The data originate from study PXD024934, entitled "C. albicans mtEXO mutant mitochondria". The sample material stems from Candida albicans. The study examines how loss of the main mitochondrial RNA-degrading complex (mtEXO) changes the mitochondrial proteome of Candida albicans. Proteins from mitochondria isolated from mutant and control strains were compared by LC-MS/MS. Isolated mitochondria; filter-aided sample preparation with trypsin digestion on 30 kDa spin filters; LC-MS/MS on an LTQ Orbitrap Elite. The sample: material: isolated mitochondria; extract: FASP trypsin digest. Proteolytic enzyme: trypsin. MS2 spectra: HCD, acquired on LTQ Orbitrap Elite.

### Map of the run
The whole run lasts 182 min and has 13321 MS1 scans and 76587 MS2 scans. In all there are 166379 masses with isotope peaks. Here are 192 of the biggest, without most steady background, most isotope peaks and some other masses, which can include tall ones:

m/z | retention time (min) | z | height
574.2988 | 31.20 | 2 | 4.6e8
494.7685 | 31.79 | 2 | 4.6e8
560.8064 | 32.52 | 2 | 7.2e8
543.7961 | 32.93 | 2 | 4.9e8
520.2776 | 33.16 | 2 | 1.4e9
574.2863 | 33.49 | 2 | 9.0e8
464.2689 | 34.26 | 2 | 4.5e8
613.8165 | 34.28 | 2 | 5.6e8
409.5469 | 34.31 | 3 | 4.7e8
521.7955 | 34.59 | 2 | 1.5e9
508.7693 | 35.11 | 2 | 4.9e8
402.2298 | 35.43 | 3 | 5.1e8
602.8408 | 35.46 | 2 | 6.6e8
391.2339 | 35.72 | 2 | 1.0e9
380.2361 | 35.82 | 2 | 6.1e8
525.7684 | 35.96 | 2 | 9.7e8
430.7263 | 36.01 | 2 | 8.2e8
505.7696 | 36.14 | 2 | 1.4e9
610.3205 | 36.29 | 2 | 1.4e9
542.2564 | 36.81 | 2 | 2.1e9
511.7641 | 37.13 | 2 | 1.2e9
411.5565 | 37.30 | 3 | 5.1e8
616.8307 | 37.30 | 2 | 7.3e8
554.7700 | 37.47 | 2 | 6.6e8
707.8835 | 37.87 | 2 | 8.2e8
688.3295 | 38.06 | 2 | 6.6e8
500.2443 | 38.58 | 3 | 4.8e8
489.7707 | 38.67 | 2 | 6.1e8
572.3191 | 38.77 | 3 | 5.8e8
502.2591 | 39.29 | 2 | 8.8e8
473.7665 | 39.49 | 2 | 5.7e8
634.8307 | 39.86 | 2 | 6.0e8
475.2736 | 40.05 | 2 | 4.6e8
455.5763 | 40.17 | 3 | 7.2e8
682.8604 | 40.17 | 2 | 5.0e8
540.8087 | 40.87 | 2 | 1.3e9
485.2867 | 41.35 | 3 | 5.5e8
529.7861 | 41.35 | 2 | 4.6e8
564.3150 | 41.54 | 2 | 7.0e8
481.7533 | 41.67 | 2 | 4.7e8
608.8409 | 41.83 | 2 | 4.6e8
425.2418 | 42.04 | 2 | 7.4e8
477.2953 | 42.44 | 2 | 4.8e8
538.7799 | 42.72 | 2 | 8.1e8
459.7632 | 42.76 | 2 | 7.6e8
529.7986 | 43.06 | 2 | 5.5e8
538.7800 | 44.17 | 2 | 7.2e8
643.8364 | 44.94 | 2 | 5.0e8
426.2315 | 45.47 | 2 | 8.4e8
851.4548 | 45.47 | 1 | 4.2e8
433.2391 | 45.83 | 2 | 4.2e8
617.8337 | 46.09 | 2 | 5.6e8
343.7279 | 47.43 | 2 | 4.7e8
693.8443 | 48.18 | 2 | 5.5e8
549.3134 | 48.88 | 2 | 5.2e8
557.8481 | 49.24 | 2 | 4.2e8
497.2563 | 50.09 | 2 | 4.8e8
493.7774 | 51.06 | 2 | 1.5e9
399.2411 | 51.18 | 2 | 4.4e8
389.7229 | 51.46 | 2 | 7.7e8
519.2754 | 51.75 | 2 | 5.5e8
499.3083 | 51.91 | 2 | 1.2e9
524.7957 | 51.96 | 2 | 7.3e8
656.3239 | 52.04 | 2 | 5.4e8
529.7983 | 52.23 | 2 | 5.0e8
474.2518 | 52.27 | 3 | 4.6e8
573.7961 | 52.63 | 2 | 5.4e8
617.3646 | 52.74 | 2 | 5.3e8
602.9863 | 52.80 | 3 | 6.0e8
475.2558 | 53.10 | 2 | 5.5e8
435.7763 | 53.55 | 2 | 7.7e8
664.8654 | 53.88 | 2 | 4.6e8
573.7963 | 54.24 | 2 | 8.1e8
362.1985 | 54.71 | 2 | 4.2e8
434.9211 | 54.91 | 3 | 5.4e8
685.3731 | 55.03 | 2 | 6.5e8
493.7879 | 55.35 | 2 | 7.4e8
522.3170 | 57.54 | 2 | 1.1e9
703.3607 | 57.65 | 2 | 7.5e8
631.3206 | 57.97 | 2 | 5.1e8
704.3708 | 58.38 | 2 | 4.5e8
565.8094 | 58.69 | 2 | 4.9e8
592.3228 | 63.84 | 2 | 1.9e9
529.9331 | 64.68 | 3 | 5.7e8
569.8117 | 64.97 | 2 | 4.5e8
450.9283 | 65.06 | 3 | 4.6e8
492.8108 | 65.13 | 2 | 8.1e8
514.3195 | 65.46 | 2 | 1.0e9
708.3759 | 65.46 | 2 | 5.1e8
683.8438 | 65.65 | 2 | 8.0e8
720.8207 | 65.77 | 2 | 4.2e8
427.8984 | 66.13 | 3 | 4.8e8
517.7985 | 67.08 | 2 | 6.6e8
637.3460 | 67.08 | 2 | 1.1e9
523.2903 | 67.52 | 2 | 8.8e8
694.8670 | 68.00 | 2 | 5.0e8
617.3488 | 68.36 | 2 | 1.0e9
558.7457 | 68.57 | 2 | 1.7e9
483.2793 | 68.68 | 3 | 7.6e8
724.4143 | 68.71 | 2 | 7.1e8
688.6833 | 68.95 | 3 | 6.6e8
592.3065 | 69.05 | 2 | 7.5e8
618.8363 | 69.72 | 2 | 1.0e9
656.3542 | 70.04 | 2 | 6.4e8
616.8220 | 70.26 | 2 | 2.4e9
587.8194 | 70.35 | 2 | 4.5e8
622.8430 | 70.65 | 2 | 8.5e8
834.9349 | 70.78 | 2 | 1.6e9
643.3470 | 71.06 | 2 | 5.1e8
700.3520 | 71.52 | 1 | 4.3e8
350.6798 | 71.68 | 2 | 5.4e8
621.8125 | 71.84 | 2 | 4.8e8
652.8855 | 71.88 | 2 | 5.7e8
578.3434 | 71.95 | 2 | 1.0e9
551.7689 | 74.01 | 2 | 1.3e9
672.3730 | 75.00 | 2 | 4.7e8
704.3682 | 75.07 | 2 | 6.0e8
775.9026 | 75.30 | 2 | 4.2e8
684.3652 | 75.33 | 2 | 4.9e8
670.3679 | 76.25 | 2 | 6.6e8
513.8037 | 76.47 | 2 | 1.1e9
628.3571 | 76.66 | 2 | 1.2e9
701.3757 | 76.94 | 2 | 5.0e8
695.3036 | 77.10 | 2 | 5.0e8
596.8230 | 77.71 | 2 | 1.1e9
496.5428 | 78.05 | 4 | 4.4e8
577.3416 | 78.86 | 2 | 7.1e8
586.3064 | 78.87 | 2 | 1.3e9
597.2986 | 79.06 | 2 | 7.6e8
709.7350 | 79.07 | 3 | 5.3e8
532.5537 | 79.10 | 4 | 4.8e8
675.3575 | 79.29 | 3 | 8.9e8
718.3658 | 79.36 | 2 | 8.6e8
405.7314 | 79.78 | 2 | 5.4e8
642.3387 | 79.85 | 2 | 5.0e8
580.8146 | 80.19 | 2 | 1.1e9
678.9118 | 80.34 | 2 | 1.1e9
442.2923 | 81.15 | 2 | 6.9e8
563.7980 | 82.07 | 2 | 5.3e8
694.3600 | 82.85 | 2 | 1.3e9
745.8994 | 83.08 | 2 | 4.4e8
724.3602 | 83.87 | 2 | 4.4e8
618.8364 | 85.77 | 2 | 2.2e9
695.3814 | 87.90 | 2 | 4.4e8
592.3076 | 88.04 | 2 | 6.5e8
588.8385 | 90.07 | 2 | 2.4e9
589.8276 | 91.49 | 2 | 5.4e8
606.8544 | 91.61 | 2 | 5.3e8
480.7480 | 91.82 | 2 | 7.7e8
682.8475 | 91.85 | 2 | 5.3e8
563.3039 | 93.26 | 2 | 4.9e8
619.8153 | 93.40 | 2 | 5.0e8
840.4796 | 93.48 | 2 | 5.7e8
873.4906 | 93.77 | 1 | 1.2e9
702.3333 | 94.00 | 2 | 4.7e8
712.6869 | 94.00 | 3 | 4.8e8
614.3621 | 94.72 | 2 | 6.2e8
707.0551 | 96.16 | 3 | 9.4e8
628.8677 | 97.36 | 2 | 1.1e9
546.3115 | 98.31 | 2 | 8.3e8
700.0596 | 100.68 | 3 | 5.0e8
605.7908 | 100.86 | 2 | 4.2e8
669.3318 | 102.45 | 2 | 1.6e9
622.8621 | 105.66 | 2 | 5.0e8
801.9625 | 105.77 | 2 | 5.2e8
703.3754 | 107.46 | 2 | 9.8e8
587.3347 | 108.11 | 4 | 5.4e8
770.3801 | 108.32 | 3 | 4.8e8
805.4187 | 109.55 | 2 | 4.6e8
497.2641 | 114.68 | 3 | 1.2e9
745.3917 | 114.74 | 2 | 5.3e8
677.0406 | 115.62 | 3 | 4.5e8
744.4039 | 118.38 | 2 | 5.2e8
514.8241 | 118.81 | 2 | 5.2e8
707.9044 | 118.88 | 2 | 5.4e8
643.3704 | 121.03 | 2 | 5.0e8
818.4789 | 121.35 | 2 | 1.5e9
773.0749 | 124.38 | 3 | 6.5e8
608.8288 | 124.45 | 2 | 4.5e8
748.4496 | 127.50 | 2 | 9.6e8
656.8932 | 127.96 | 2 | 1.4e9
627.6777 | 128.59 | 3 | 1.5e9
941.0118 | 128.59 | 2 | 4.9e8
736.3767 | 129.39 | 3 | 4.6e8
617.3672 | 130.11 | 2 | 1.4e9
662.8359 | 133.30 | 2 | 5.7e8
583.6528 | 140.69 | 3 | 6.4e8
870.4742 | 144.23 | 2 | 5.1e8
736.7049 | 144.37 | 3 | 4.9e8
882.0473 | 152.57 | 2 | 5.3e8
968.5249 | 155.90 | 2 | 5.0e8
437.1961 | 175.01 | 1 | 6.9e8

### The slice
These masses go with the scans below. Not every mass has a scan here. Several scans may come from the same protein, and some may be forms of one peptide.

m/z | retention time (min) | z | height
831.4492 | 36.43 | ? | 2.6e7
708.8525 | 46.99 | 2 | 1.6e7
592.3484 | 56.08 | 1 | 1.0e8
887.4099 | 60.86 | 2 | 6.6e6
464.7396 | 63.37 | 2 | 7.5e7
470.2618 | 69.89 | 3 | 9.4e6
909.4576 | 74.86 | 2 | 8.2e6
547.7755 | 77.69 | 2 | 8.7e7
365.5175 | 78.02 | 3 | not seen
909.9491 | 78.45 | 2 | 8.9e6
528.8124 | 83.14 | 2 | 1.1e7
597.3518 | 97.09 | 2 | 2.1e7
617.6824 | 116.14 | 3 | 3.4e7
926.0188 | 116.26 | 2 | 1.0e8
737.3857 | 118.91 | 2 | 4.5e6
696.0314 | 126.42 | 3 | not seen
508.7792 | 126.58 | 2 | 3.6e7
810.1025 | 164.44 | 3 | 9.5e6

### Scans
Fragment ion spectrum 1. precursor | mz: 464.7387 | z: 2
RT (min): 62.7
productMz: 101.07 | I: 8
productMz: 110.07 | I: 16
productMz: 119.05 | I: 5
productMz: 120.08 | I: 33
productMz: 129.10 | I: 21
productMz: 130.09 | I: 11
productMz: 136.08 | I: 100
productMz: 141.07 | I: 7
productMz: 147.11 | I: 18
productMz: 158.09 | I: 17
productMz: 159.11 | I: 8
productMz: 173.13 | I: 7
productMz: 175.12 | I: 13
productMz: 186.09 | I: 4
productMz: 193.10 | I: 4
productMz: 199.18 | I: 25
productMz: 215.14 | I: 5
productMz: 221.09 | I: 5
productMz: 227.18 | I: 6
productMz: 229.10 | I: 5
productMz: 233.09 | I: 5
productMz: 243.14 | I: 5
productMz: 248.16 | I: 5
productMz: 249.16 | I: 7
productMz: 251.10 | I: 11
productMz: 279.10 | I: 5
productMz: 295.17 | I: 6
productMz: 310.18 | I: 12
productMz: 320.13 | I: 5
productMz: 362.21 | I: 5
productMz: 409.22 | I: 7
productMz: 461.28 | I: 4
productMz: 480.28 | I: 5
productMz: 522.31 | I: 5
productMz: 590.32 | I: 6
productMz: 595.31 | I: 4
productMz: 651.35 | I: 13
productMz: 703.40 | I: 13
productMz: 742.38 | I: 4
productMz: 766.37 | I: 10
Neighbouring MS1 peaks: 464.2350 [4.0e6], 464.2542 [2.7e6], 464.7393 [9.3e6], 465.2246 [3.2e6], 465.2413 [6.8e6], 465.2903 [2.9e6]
Interpretation: NAFDGIYK at M+1, 99%
Source protein: Mitochondrial thiamine pyrophosphate carrier 1 (CAALFM_C603390WA, A0A1D8PQ62)
Fragment ions: 147.11 (y1+), 310.18 (y2+), 480.28 (y4+), 595.31 (y5+), 742.38 (y6+), 186.09 (b2+), 129.10 (y1-H2O+), 130.09 (y1-NH3+), 158.09 (a2+), 320.13 (int. FDG), 120.08 (imm. F), 136.08 (imm. Y)

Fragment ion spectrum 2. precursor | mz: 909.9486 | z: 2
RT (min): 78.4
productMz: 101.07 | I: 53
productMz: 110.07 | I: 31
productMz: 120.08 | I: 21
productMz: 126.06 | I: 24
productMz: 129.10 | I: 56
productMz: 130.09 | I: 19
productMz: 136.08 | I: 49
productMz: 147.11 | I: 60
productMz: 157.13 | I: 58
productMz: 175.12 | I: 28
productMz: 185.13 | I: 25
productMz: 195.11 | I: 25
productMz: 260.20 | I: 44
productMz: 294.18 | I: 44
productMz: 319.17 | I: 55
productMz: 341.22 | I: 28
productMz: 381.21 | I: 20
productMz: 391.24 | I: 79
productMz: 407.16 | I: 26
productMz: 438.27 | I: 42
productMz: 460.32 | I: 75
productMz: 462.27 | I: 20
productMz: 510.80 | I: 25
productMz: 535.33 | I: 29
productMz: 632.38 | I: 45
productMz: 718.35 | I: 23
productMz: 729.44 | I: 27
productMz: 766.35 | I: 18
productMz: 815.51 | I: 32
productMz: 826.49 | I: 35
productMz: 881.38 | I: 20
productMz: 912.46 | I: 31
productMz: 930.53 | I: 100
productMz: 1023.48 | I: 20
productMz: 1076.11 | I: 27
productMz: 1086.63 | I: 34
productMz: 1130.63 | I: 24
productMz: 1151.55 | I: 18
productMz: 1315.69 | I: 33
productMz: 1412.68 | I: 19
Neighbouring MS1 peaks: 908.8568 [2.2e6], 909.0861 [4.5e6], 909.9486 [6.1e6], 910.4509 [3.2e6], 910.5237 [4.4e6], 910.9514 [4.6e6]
Interpretation: GSTGGGSGGDGVN(deam)GNAISILK, 90%
Source protein: Mitochondrial thiamine pyrophosphate carrier 1 (CAALFM_C603390WA, A0A1D8PQ62)
Fragment ions: 147.11 (y1+), 260.20 (y2+), 460.32 (y4+), 815.51 (y8+), 930.53 (y9+), 1086.63 (y11+), 1315.69 (y14+), 129.10 (y1-H2O+), 130.09 (y1-NH3+)

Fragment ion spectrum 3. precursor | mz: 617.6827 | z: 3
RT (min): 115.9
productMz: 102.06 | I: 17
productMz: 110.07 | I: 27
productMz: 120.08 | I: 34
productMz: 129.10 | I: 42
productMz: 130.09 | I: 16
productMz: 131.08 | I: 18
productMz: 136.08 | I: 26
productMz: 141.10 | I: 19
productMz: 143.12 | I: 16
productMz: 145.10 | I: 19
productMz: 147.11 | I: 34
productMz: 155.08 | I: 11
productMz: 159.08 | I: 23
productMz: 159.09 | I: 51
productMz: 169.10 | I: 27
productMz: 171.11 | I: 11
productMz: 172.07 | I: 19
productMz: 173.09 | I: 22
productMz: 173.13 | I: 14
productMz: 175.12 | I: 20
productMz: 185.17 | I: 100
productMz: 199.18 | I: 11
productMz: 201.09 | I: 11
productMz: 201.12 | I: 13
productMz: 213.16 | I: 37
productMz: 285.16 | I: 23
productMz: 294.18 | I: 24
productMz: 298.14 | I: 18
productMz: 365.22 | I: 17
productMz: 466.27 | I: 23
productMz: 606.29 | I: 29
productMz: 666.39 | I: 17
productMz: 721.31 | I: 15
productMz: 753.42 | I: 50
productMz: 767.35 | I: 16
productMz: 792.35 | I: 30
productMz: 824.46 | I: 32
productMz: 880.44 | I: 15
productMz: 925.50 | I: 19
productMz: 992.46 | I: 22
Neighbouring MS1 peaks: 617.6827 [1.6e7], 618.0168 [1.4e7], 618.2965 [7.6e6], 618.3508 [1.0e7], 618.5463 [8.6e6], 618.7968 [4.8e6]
Interpretation: LVNGLGLTGTTASSLTAFK, 99%
Source protein: ATP synthase subunit d, mitochondrial (ATP7, Q59PV8)
Fragment ions: 147.11 (y1+), 294.18 (y2+), 365.22 (y3+), 466.27 (y4+), 666.39 (y6+), 753.42 (y7+), 824.46 (y8+), 925.50 (y9+), 213.16 (b2+), 129.10 (y1-H2O+), 130.09 (y1-NH3+), 185.17 (a2+), 131.08 (int. TG-CO), 143.12 (int. GL-CO), 145.10 (int. TA-CO), 155.08 (int. TA-H2O), 159.08 (int. TG), 171.11 (int. GL), 172.07 (int. NG), 173.09 (int. TA), 173.13 (int. SL-CO), 201.12 (int. SL), 285.16 (int. NGL), 120.08 (imm. F)

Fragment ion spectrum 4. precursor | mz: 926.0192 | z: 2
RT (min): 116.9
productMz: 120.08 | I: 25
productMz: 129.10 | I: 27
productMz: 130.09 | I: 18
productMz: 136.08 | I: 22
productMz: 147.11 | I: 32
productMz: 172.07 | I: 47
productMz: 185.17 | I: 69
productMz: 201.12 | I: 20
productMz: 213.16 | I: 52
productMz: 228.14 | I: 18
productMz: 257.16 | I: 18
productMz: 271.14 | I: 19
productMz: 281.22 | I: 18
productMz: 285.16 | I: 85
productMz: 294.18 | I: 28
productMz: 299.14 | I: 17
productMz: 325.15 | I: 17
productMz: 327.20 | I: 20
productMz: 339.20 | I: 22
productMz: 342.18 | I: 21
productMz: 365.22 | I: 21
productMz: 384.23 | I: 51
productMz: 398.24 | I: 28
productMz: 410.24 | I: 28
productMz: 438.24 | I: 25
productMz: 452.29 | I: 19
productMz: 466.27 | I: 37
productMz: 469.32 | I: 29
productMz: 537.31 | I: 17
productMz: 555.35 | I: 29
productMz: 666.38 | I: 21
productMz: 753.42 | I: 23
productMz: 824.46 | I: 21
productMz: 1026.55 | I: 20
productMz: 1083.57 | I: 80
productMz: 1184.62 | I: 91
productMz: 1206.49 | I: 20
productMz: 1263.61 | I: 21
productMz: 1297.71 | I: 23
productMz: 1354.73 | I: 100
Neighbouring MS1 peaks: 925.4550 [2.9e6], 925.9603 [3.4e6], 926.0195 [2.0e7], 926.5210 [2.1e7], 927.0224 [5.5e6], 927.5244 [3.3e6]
The same neutral mass as scan 3, in a different charge state. Recurring here: that scan's b2+, y1+, y2+, y3+, y4+, y6+, y7+ and y8+.
Interpretation: LVNGLGLTGTTASSLTAFK, 99%
Source protein: ATP synthase subunit d, mitochondrial (ATP7, Q59PV8)
Fragment ions: 147.11 (y1+), 294.18 (y2+), 365.22 (y3+), 466.27 (y4+), 666.38 (y6+), 753.42 (y7+), 824.46 (y8+), 1026.55 (y10+), 1083.57 (y11+), 1184.62 (y12+), 1297.71 (y13+), 1354.73 (y14+), 213.16 (b2+), 327.20 (b3+), 384.23 (b4+), 129.10 (y1-H2O+), 130.09 (y1-NH3+), 537.31 (b6-NH3+), 185.17 (a2+), 172.07 (int. NG), 201.12 (int. SL), 228.14 (int. GLG), 271.14 (int. VNG), 285.16 (int. NGL), 342.18 (int. NGLG), 120.08 (imm. F)

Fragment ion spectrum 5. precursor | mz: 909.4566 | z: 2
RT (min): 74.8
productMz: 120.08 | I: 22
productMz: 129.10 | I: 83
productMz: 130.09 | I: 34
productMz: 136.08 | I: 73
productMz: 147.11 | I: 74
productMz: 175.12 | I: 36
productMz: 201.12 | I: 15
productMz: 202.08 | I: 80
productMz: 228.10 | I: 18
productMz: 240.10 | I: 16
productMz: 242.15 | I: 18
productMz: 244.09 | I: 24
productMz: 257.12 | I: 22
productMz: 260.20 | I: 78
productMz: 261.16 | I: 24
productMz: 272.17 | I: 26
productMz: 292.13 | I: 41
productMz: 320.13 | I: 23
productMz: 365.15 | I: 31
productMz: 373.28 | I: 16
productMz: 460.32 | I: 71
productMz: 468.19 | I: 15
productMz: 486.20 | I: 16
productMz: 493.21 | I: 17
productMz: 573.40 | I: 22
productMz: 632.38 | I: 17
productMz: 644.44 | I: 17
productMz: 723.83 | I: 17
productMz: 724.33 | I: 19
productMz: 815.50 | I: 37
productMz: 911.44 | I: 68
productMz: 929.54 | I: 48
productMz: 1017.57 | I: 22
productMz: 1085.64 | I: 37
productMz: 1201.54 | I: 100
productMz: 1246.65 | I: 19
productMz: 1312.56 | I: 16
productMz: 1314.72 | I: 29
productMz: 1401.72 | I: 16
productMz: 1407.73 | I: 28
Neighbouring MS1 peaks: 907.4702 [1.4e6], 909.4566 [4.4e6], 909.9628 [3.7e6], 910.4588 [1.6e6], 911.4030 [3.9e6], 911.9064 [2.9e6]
Against scan 2, this peptide measures about 0.98 Da lighter. Recurring here: that scan's y1+, y2+, y4+ and y8+. Shifted by that mass: that scan's y9+ to 929.54, y11+ to 1085.64, y14+ to 1314.72.
Interpretation: GSTGGGSGGDGVNGNAISILK, 99%
Source protein: Mitochondrial thiamine pyrophosphate carrier 1 (CAALFM_C603390WA, A0A1D8PQ62)
Fragment ions: 147.11 (y1+), 260.20 (y2+), 373.28 (y3+), 460.32 (y4+), 573.40 (y5+), 644.44 (y6+), 815.50 (y8+), 929.54 (y9+), 1085.64 (y11+), 1314.72 (y14+), 129.10 (y1-H2O+), 130.09 (y1-NH3+), 228.10 (b3-H2O+), 486.20 (b7-H2O+), 202.08 (int. GGS)

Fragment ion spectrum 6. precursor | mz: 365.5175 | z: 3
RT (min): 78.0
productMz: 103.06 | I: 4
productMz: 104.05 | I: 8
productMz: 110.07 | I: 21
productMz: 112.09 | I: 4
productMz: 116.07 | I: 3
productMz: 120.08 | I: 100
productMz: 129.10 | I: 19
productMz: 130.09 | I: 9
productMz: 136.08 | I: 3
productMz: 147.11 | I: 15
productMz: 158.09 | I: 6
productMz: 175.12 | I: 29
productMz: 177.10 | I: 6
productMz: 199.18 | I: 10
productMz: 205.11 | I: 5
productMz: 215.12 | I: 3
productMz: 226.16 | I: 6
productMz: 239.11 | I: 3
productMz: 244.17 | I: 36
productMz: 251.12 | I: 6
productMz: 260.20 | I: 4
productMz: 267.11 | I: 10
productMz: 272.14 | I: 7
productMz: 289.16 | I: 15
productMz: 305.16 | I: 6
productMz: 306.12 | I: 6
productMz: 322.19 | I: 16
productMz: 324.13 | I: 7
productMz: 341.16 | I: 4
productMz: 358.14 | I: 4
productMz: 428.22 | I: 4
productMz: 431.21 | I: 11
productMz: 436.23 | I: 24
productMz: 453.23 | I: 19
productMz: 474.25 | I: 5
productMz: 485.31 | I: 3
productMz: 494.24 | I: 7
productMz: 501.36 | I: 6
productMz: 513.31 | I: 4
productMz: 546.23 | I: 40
Interpretation: HEGIGFMFR at M+1, 99%
Source protein: Mitochondrial thiamine pyrophosphate carrier 1 (CAALFM_C603390WA, A0A1D8PQ62)
Fragment ions: 175.12 (y1+), 322.19 (y2+), 453.23 (y3+), 267.11 (b2+), 324.13 (b3+), 494.24 (b5+), 158.09 (y1-NH3+), 305.16 (y2-NH3+), 306.12 (b3-H2O+), 239.11 (a2+), 104.05 (imm. M), 110.07 (imm. H), 112.09 (imm. R-NH3), 120.08 (imm. F)

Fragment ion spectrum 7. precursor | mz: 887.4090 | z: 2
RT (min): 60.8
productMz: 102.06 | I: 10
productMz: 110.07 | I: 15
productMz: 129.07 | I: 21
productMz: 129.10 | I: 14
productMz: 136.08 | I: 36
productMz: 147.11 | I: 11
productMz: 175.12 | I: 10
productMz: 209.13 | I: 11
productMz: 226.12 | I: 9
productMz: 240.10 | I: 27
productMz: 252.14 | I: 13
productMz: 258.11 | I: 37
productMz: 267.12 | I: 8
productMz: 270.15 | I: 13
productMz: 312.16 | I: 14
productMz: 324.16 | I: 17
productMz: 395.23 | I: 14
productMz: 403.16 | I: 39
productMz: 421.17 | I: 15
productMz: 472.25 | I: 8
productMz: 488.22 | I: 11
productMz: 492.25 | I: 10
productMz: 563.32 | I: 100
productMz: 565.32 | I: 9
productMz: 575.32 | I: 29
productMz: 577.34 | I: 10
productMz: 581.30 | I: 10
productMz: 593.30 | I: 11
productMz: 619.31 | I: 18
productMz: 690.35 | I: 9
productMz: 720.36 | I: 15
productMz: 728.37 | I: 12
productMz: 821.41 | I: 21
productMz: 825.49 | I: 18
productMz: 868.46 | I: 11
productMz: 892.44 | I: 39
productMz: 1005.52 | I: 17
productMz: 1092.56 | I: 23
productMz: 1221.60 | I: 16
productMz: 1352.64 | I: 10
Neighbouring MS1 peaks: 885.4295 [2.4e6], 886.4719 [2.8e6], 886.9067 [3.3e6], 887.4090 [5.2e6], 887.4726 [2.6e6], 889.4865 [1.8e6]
Interpretation: EQYMESIATTGGTEQK at M+1, 99%
Source protein: Mitochondrial thiamine pyrophosphate carrier 1 (CAALFM_C603390WA, A0A1D8PQ62)
Fragment ions: 147.11 (y1+), 619.31 (y6+), 720.36 (y7+), 821.41 (y8+), 892.44 (y9+), 1005.52 (y10+), 1092.56 (y11+), 1221.60 (y12+), 1352.64 (y13+), 258.11 (b2+), 421.17 (b3+), 129.10 (y1-H2O+), 240.10 (b2-H2O+), 403.16 (b3-H2O+), 102.06 (a1+), 136.08 (imm. Y)

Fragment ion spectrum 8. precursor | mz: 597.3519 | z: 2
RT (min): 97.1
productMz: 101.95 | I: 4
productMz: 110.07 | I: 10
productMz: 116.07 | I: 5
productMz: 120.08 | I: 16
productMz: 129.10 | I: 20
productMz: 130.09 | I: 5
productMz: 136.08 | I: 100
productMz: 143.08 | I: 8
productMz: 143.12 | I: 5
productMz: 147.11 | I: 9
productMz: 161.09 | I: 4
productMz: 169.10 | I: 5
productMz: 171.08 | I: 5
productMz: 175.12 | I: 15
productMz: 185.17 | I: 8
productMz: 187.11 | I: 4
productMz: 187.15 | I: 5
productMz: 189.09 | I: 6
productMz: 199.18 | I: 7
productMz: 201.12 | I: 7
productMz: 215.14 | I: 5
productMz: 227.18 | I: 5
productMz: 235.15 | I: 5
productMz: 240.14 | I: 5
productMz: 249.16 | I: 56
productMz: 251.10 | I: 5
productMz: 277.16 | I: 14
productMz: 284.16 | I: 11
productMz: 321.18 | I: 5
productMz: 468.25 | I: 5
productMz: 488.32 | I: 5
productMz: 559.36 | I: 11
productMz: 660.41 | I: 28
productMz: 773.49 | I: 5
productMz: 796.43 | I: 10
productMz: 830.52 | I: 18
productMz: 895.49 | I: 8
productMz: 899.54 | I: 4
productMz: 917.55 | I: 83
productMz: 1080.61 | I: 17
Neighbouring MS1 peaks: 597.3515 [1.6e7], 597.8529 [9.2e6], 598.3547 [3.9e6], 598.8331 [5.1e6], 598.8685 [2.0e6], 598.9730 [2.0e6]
Interpretation: IYSGLTASLLR, 99%
Source protein: Mitochondrial thiamine pyrophosphate carrier 1 (CAALFM_C603390WA, A0A1D8PQ62)
Fragment ions: 175.12 (y1+), 488.32 (y4+), 559.36 (y5+), 660.41 (y6+), 773.49 (y7+), 830.52 (y8+), 917.55 (y9+), 1080.61 (y10+), 277.16 (b2+), 899.54 (y9-H2O+), 249.16 (a2+), 187.15 (int. LT-CO), 199.18 (int. LL-CO), 201.12 (int. SL), 215.14 (int. LT), 227.18 (int. LL), 251.10 (int. YS), 136.08 (imm. Y)

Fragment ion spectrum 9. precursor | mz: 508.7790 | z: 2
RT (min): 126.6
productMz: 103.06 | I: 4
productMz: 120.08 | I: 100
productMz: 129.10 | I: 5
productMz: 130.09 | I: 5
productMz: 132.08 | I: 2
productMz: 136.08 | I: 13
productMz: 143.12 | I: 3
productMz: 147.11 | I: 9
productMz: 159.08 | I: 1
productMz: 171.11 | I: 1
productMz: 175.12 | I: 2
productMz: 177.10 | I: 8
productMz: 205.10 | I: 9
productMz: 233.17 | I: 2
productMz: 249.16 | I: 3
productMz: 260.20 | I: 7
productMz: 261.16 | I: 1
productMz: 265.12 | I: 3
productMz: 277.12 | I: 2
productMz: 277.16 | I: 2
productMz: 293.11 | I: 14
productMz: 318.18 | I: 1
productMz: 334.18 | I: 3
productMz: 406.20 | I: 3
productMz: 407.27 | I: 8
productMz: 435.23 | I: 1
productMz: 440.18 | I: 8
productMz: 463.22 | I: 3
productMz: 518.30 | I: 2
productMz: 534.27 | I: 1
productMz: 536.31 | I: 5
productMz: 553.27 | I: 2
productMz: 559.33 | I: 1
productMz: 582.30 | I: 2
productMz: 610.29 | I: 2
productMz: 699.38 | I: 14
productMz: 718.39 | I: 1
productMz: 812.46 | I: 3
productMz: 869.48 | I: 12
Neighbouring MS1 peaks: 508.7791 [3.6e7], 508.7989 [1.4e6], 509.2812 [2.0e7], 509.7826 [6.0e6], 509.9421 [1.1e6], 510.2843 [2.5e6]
Interpretation: FGIYEFLK, 99%
Source protein: Mitochondrial thiamine pyrophosphate carrier 1 (CAALFM_C603390WA, A0A1D8PQ62)
Fragment ions: 147.11 (y1+), 260.20 (y2+), 407.27 (y3+), 536.31 (y4+), 699.38 (y5+), 812.46 (y6+), 869.48 (y7+), 205.10 (b2+), 318.18 (b3+), 610.29 (b5+), 129.10 (y1-H2O+), 130.09 (y1-NH3+), 518.30 (y4-H2O+), 177.10 (a2+), 582.30 (a5+), 143.12 (int. GI-CO), 171.11 (int. GI), 233.17 (int. FL-CO), 249.16 (int. IY-CO), 261.16 (int. FL), 265.12 (int. YE-CO), 277.12 (int. EF), 277.16 (int. IY), 293.11 (int. YE), 334.18 (int. GIY), 406.20 (int. IYE), 440.18 (int. YEF), 463.22 (int. GIYE), 553.27 (int. IYEF), 120.08 (imm. F), 136.08 (imm. Y)

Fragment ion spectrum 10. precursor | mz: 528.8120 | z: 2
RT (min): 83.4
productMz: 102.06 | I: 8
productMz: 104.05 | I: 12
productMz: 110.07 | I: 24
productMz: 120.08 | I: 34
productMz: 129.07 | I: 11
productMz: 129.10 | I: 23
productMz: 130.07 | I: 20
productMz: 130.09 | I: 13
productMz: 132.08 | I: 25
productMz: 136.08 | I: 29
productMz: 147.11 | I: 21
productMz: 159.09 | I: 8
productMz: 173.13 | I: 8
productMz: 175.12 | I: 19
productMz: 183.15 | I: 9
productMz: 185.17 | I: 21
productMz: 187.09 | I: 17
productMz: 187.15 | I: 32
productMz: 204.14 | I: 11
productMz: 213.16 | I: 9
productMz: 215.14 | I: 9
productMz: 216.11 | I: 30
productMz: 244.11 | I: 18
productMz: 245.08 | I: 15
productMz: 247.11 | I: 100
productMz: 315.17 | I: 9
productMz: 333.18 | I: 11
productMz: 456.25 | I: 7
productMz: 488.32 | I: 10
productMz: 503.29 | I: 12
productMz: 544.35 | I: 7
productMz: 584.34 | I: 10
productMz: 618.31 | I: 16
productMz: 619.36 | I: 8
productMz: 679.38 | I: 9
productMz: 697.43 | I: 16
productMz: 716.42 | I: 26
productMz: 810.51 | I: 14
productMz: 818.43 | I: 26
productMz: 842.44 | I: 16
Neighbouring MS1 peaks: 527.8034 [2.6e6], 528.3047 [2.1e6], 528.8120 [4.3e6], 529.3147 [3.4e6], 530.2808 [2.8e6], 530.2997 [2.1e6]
Interpretation: KPSTAVLLPM, 70%
Source protein: Mitochondrial thiamine pyrophosphate carrier 1 (CAALFM_C603390WA, A0A1D8PQ62), if the peptide is right
Fragment ions: 247.11 (y2+), 584.34 (b6+), 697.43 (b7+), 810.51 (b8+), 456.25 (int. PSTAV), 104.05 (imm. M)

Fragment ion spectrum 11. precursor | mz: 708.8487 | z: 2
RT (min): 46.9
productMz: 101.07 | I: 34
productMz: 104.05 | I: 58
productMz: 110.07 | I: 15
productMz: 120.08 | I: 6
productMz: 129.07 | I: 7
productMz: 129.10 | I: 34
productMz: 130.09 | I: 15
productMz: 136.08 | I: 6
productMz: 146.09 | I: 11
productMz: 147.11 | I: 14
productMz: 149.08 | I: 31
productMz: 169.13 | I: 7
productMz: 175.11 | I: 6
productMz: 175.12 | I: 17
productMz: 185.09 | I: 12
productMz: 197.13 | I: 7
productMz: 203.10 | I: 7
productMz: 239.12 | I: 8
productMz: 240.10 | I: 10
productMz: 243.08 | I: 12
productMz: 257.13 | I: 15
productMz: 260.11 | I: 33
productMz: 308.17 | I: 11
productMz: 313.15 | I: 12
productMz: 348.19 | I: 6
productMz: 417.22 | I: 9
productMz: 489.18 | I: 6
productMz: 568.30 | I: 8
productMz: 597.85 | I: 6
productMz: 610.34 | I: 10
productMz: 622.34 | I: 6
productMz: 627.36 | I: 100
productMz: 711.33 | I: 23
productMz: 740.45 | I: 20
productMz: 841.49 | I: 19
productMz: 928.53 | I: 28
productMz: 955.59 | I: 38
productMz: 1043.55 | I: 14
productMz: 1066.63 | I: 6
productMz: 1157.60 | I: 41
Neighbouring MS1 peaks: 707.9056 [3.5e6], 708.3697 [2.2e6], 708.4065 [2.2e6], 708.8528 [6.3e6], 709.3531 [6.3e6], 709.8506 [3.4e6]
Interpretation: MQNDSTLPINQR, 90%
Source protein: Mitochondrial thiamine pyrophosphate carrier 1 (CAALFM_C603390WA, A0A1D8PQ62)
Fragment ions: 175.12 (y1+), 417.22 (y3+), 627.36 (y5+), 740.45 (y6+), 841.49 (y7+), 928.53 (y8+), 1043.55 (y9+), 1157.60 (y10+), 260.11 (b2+), 489.18 (b4+), 610.34 (y5-NH3+), 243.08 (b2-NH3+), 101.07 (imm. Q), 104.05 (imm. M)

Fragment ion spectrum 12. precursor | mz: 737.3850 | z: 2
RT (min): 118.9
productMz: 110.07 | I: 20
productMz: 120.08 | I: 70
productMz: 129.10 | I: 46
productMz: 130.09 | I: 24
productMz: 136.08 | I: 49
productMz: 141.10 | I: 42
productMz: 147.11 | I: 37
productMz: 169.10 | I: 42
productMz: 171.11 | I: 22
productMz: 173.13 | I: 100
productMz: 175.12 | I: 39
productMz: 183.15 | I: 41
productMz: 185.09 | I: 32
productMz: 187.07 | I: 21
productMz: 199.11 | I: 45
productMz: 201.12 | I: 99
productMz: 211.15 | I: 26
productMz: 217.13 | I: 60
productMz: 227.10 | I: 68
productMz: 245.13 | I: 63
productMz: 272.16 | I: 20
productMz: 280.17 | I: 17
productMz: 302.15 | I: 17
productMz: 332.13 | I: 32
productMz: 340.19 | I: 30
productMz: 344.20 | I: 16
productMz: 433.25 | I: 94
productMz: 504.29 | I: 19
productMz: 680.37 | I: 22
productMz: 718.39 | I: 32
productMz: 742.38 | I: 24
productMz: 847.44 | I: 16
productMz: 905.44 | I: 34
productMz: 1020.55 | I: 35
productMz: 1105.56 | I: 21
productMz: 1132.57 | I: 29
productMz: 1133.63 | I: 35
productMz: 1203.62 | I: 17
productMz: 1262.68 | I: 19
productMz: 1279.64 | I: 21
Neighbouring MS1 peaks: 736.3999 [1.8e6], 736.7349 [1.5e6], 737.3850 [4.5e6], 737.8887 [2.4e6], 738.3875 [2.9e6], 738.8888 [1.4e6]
Interpretation: SLAPSIYGFDYIK, 90%
Source protein: DNA replication licensing factor MCM3 (MCM3, A0A1D8PHW4)
Fragment ions: 147.11 (y1+), 742.38 (y6+), 905.44 (y7+), 1105.56 (y9+), 201.12 (b2+), 272.16 (b3+), 129.10 (y1-H2O+), 130.09 (y1-NH3+), 173.13 (a2+), 120.08 (imm. F), 136.08 (imm. Y)
Probable second peptide in the scan: IPELSEQFQILR, 2+, precursor 736.91. Ions: 175.12 (y1+), 211.15 (b2+), 340.19 (b3+), 1020.55 (y8+), 1133.63 (y9+), 1262.68 (y10+)

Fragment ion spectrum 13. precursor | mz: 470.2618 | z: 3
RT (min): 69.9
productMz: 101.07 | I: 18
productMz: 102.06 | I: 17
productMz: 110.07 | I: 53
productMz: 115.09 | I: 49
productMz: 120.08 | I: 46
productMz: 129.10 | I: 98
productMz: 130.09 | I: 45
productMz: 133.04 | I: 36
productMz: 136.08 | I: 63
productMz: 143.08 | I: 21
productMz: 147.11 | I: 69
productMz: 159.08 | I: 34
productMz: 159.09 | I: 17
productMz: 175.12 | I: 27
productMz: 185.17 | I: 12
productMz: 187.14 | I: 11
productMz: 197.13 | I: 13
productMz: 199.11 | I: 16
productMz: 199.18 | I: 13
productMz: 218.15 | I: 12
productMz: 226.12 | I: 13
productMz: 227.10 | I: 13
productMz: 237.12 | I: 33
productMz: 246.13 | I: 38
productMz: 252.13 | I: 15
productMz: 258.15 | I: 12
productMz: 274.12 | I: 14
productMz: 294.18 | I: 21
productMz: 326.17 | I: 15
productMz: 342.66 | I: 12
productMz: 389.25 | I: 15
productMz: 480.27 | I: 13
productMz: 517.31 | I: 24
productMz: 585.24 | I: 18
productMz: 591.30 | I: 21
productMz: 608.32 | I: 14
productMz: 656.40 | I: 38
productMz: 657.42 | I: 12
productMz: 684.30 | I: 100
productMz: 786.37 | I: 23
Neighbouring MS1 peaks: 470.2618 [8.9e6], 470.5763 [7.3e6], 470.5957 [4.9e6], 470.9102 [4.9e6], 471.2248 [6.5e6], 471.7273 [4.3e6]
Interpretation: AAC(cam)LVTHPLDLAK, 65%
Source protein: Mitochondrial thiamine pyrophosphate carrier 1 (CAALFM_C603390WA, A0A1D8PQ62), if the peptide is right
Fragment ions: 147.11 (y1+), 218.15 (y2+), 656.40 (y6+), 143.08 (b2+), 129.10 (y1-H2O+), 130.09 (y1-NH3+), 115.09 (a2+), 326.17 (int. PLD), 110.07 (imm. H), 133.04 (imm. C(cam))

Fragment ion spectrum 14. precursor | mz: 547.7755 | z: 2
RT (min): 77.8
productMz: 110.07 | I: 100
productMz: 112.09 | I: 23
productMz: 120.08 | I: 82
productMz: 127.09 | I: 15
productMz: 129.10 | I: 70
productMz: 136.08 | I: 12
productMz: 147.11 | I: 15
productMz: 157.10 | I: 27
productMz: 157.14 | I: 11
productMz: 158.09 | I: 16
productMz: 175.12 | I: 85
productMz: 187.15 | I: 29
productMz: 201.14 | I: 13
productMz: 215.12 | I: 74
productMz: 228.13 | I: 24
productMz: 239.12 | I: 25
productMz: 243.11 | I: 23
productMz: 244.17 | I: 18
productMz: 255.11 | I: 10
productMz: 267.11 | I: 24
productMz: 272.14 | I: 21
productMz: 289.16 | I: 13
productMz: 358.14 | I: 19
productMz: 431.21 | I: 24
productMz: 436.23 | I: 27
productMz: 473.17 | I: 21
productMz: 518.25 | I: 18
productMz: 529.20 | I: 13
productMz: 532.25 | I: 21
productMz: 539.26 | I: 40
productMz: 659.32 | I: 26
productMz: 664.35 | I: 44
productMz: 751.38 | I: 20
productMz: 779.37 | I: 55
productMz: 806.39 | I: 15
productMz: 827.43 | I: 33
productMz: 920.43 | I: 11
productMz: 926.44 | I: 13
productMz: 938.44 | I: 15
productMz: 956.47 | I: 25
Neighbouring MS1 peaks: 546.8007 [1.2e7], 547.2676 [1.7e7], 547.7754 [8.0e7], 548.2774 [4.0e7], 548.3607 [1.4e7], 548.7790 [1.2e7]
Interpretation: HEGIGFMFR at M+1, 25%
Source protein: Mitochondrial thiamine pyrophosphate carrier 1 (CAALFM_C603390WA, A0A1D8PQ62), if the peptide is right
Fragment ions: 175.12 (y1+), 827.43 (y7+), 956.47 (y8+), 267.11 (b2+), 158.09 (y1-NH3+), 938.44 (y8-H2O+), 239.12 (a2+), 228.13 (int. GIG), 110.07 (imm. H), 112.09 (imm. R-NH3), 120.08 (imm. F)

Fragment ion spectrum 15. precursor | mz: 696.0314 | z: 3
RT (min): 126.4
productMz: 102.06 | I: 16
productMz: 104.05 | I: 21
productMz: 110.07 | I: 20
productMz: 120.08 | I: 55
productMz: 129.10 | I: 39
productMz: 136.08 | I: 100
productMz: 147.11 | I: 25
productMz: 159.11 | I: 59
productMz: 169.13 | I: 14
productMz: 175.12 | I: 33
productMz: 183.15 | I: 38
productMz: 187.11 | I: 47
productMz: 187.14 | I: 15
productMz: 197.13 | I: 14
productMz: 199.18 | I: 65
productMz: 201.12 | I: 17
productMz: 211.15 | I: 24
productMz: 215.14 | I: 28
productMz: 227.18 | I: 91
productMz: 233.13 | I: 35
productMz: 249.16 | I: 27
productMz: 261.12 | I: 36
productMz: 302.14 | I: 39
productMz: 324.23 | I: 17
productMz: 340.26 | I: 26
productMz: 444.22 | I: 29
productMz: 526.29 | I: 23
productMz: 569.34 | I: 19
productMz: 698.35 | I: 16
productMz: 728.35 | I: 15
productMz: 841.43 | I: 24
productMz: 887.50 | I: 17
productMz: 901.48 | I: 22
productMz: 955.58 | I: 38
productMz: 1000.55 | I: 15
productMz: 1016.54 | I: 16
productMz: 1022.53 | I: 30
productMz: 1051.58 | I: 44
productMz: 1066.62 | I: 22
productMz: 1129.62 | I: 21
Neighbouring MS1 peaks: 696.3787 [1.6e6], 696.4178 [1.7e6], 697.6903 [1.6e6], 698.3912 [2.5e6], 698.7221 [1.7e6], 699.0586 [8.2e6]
Interpretation: SVDVILDDDLVDLTKPGDR at M+1, 90%
Source protein: DNA replication licensing factor MCM3 (MCM3, A0A1D8PHW4)
Fragment ions: 175.12 (y1+), 444.22 (y4+), 901.48 (y8+), 1000.55 (y9+), 187.11 (b2+), 302.14 (b3+), 159.11 (a2+)

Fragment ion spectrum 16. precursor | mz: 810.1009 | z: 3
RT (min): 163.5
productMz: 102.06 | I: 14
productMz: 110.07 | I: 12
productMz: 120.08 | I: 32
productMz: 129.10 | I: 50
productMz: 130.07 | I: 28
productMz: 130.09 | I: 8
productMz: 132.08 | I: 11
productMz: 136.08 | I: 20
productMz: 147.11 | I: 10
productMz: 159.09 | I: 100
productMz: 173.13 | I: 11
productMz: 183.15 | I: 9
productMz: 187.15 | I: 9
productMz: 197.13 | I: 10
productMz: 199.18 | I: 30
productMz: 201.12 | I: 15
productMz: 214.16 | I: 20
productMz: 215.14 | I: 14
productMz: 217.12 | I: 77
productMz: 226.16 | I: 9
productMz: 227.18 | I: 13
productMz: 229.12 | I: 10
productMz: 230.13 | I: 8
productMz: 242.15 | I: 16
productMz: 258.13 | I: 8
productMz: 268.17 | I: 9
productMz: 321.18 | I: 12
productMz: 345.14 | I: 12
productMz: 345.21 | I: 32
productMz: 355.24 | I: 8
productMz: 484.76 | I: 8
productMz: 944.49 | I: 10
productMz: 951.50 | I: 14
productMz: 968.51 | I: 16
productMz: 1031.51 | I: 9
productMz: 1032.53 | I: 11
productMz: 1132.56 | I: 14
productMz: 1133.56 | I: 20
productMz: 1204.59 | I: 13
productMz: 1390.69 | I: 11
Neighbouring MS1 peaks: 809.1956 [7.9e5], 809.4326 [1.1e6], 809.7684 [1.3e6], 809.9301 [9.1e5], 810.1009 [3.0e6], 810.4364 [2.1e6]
Interpretation: KAVLLMMMGGVEKNLDNGTHLR at M+1, 30% / TIFSNLEFFKTNERDIPVEK at M+1, 20%
The evidence is split between these peptides.
Source protein: DNA replication licensing factor MCM3 (MCM3, A0A1D8PHW4), if the peptide is right
Fragment ions, assuming the first: 1032.53 (b10+), 951.50 (b18++), 102.06 (imm. E), 110.07 (imm. H)

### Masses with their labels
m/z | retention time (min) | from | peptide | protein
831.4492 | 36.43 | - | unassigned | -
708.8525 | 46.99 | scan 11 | MQNDSTLPINQR | Mitochondrial thiamine pyrophosphate carrier 1 (A0A1D8PQ62)
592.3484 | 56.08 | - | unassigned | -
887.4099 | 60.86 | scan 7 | EQYMESIATTGGTEQK at M+1 | Mitochondrial thiamine pyrophosphate carrier 1 (A0A1D8PQ62)
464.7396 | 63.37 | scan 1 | NAFDGIYK at M+1 | Mitochondrial thiamine pyrophosphate carrier 1 (A0A1D8PQ62)
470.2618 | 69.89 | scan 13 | AAC(cam)LVTHPLDLAK (uncertain) | Mitochondrial thiamine pyrophosphate carrier 1 (A0A1D8PQ62), if the peptide is right
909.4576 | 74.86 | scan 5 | GSTGGGSGGDGVNGNAISILK | Mitochondrial thiamine pyrophosphate carrier 1 (A0A1D8PQ62)
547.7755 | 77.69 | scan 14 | HEGIGFMFR at M+1 (only a guess) | Mitochondrial thiamine pyrophosphate carrier 1 (A0A1D8PQ62), if the peptide is right
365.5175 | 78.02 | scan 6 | HEGIGFMFR at M+1 | Mitochondrial thiamine pyrophosphate carrier 1 (A0A1D8PQ62)
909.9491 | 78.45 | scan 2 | GSTGGGSGGDGVN(deam)GNAISILK | Mitochondrial thiamine pyrophosphate carrier 1 (A0A1D8PQ62)
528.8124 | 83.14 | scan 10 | KPSTAVLLPM (uncertain) | Mitochondrial thiamine pyrophosphate carrier 1 (A0A1D8PQ62), if the peptide is right
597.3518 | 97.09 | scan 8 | IYSGLTASLLR | Mitochondrial thiamine pyrophosphate carrier 1 (A0A1D8PQ62)
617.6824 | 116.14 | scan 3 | LVNGLGLTGTTASSLTAFK | ATP7
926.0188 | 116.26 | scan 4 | LVNGLGLTGTTASSLTAFK | ATP7
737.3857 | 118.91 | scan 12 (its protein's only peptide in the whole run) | SLAPSIYGFDYIK | MCM3 (rests on one peptide)
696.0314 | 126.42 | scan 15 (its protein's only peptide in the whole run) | SVDVILDDDLVDLTKPGDR at M+1 | MCM3 (rests on one peptide)
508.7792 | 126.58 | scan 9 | FGIYEFLK | Mitochondrial thiamine pyrophosphate carrier 1 (A0A1D8PQ62)
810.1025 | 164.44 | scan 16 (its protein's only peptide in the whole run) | KAVLLMMMGGVEKNLDNGTHLR at M+1 (only a guess) | MCM3, if the peptide is right (rests on one peptide)

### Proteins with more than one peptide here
- Scans 1, 2, 5, 6, 7, 8, 9 and 11: 7 peptides of Mitochondrial thiamine pyrophosphate carrier 1 (CAALFM_C603390WA, A0A1D8PQ62). These scans cover residues 62-72, 81-104, 136-147, 152-159, 242-262 and 267-275 of its 309 residues. Scans 10, 13 and 14 may belong here too.
- Scans 12 and 15: 2 peptides of DNA replication licensing factor MCM3 (MCM3, A0A1D8PHW4). These scans cover residues 240-258 and 327-339 of its 878 residues. Scan 16 may belong here too.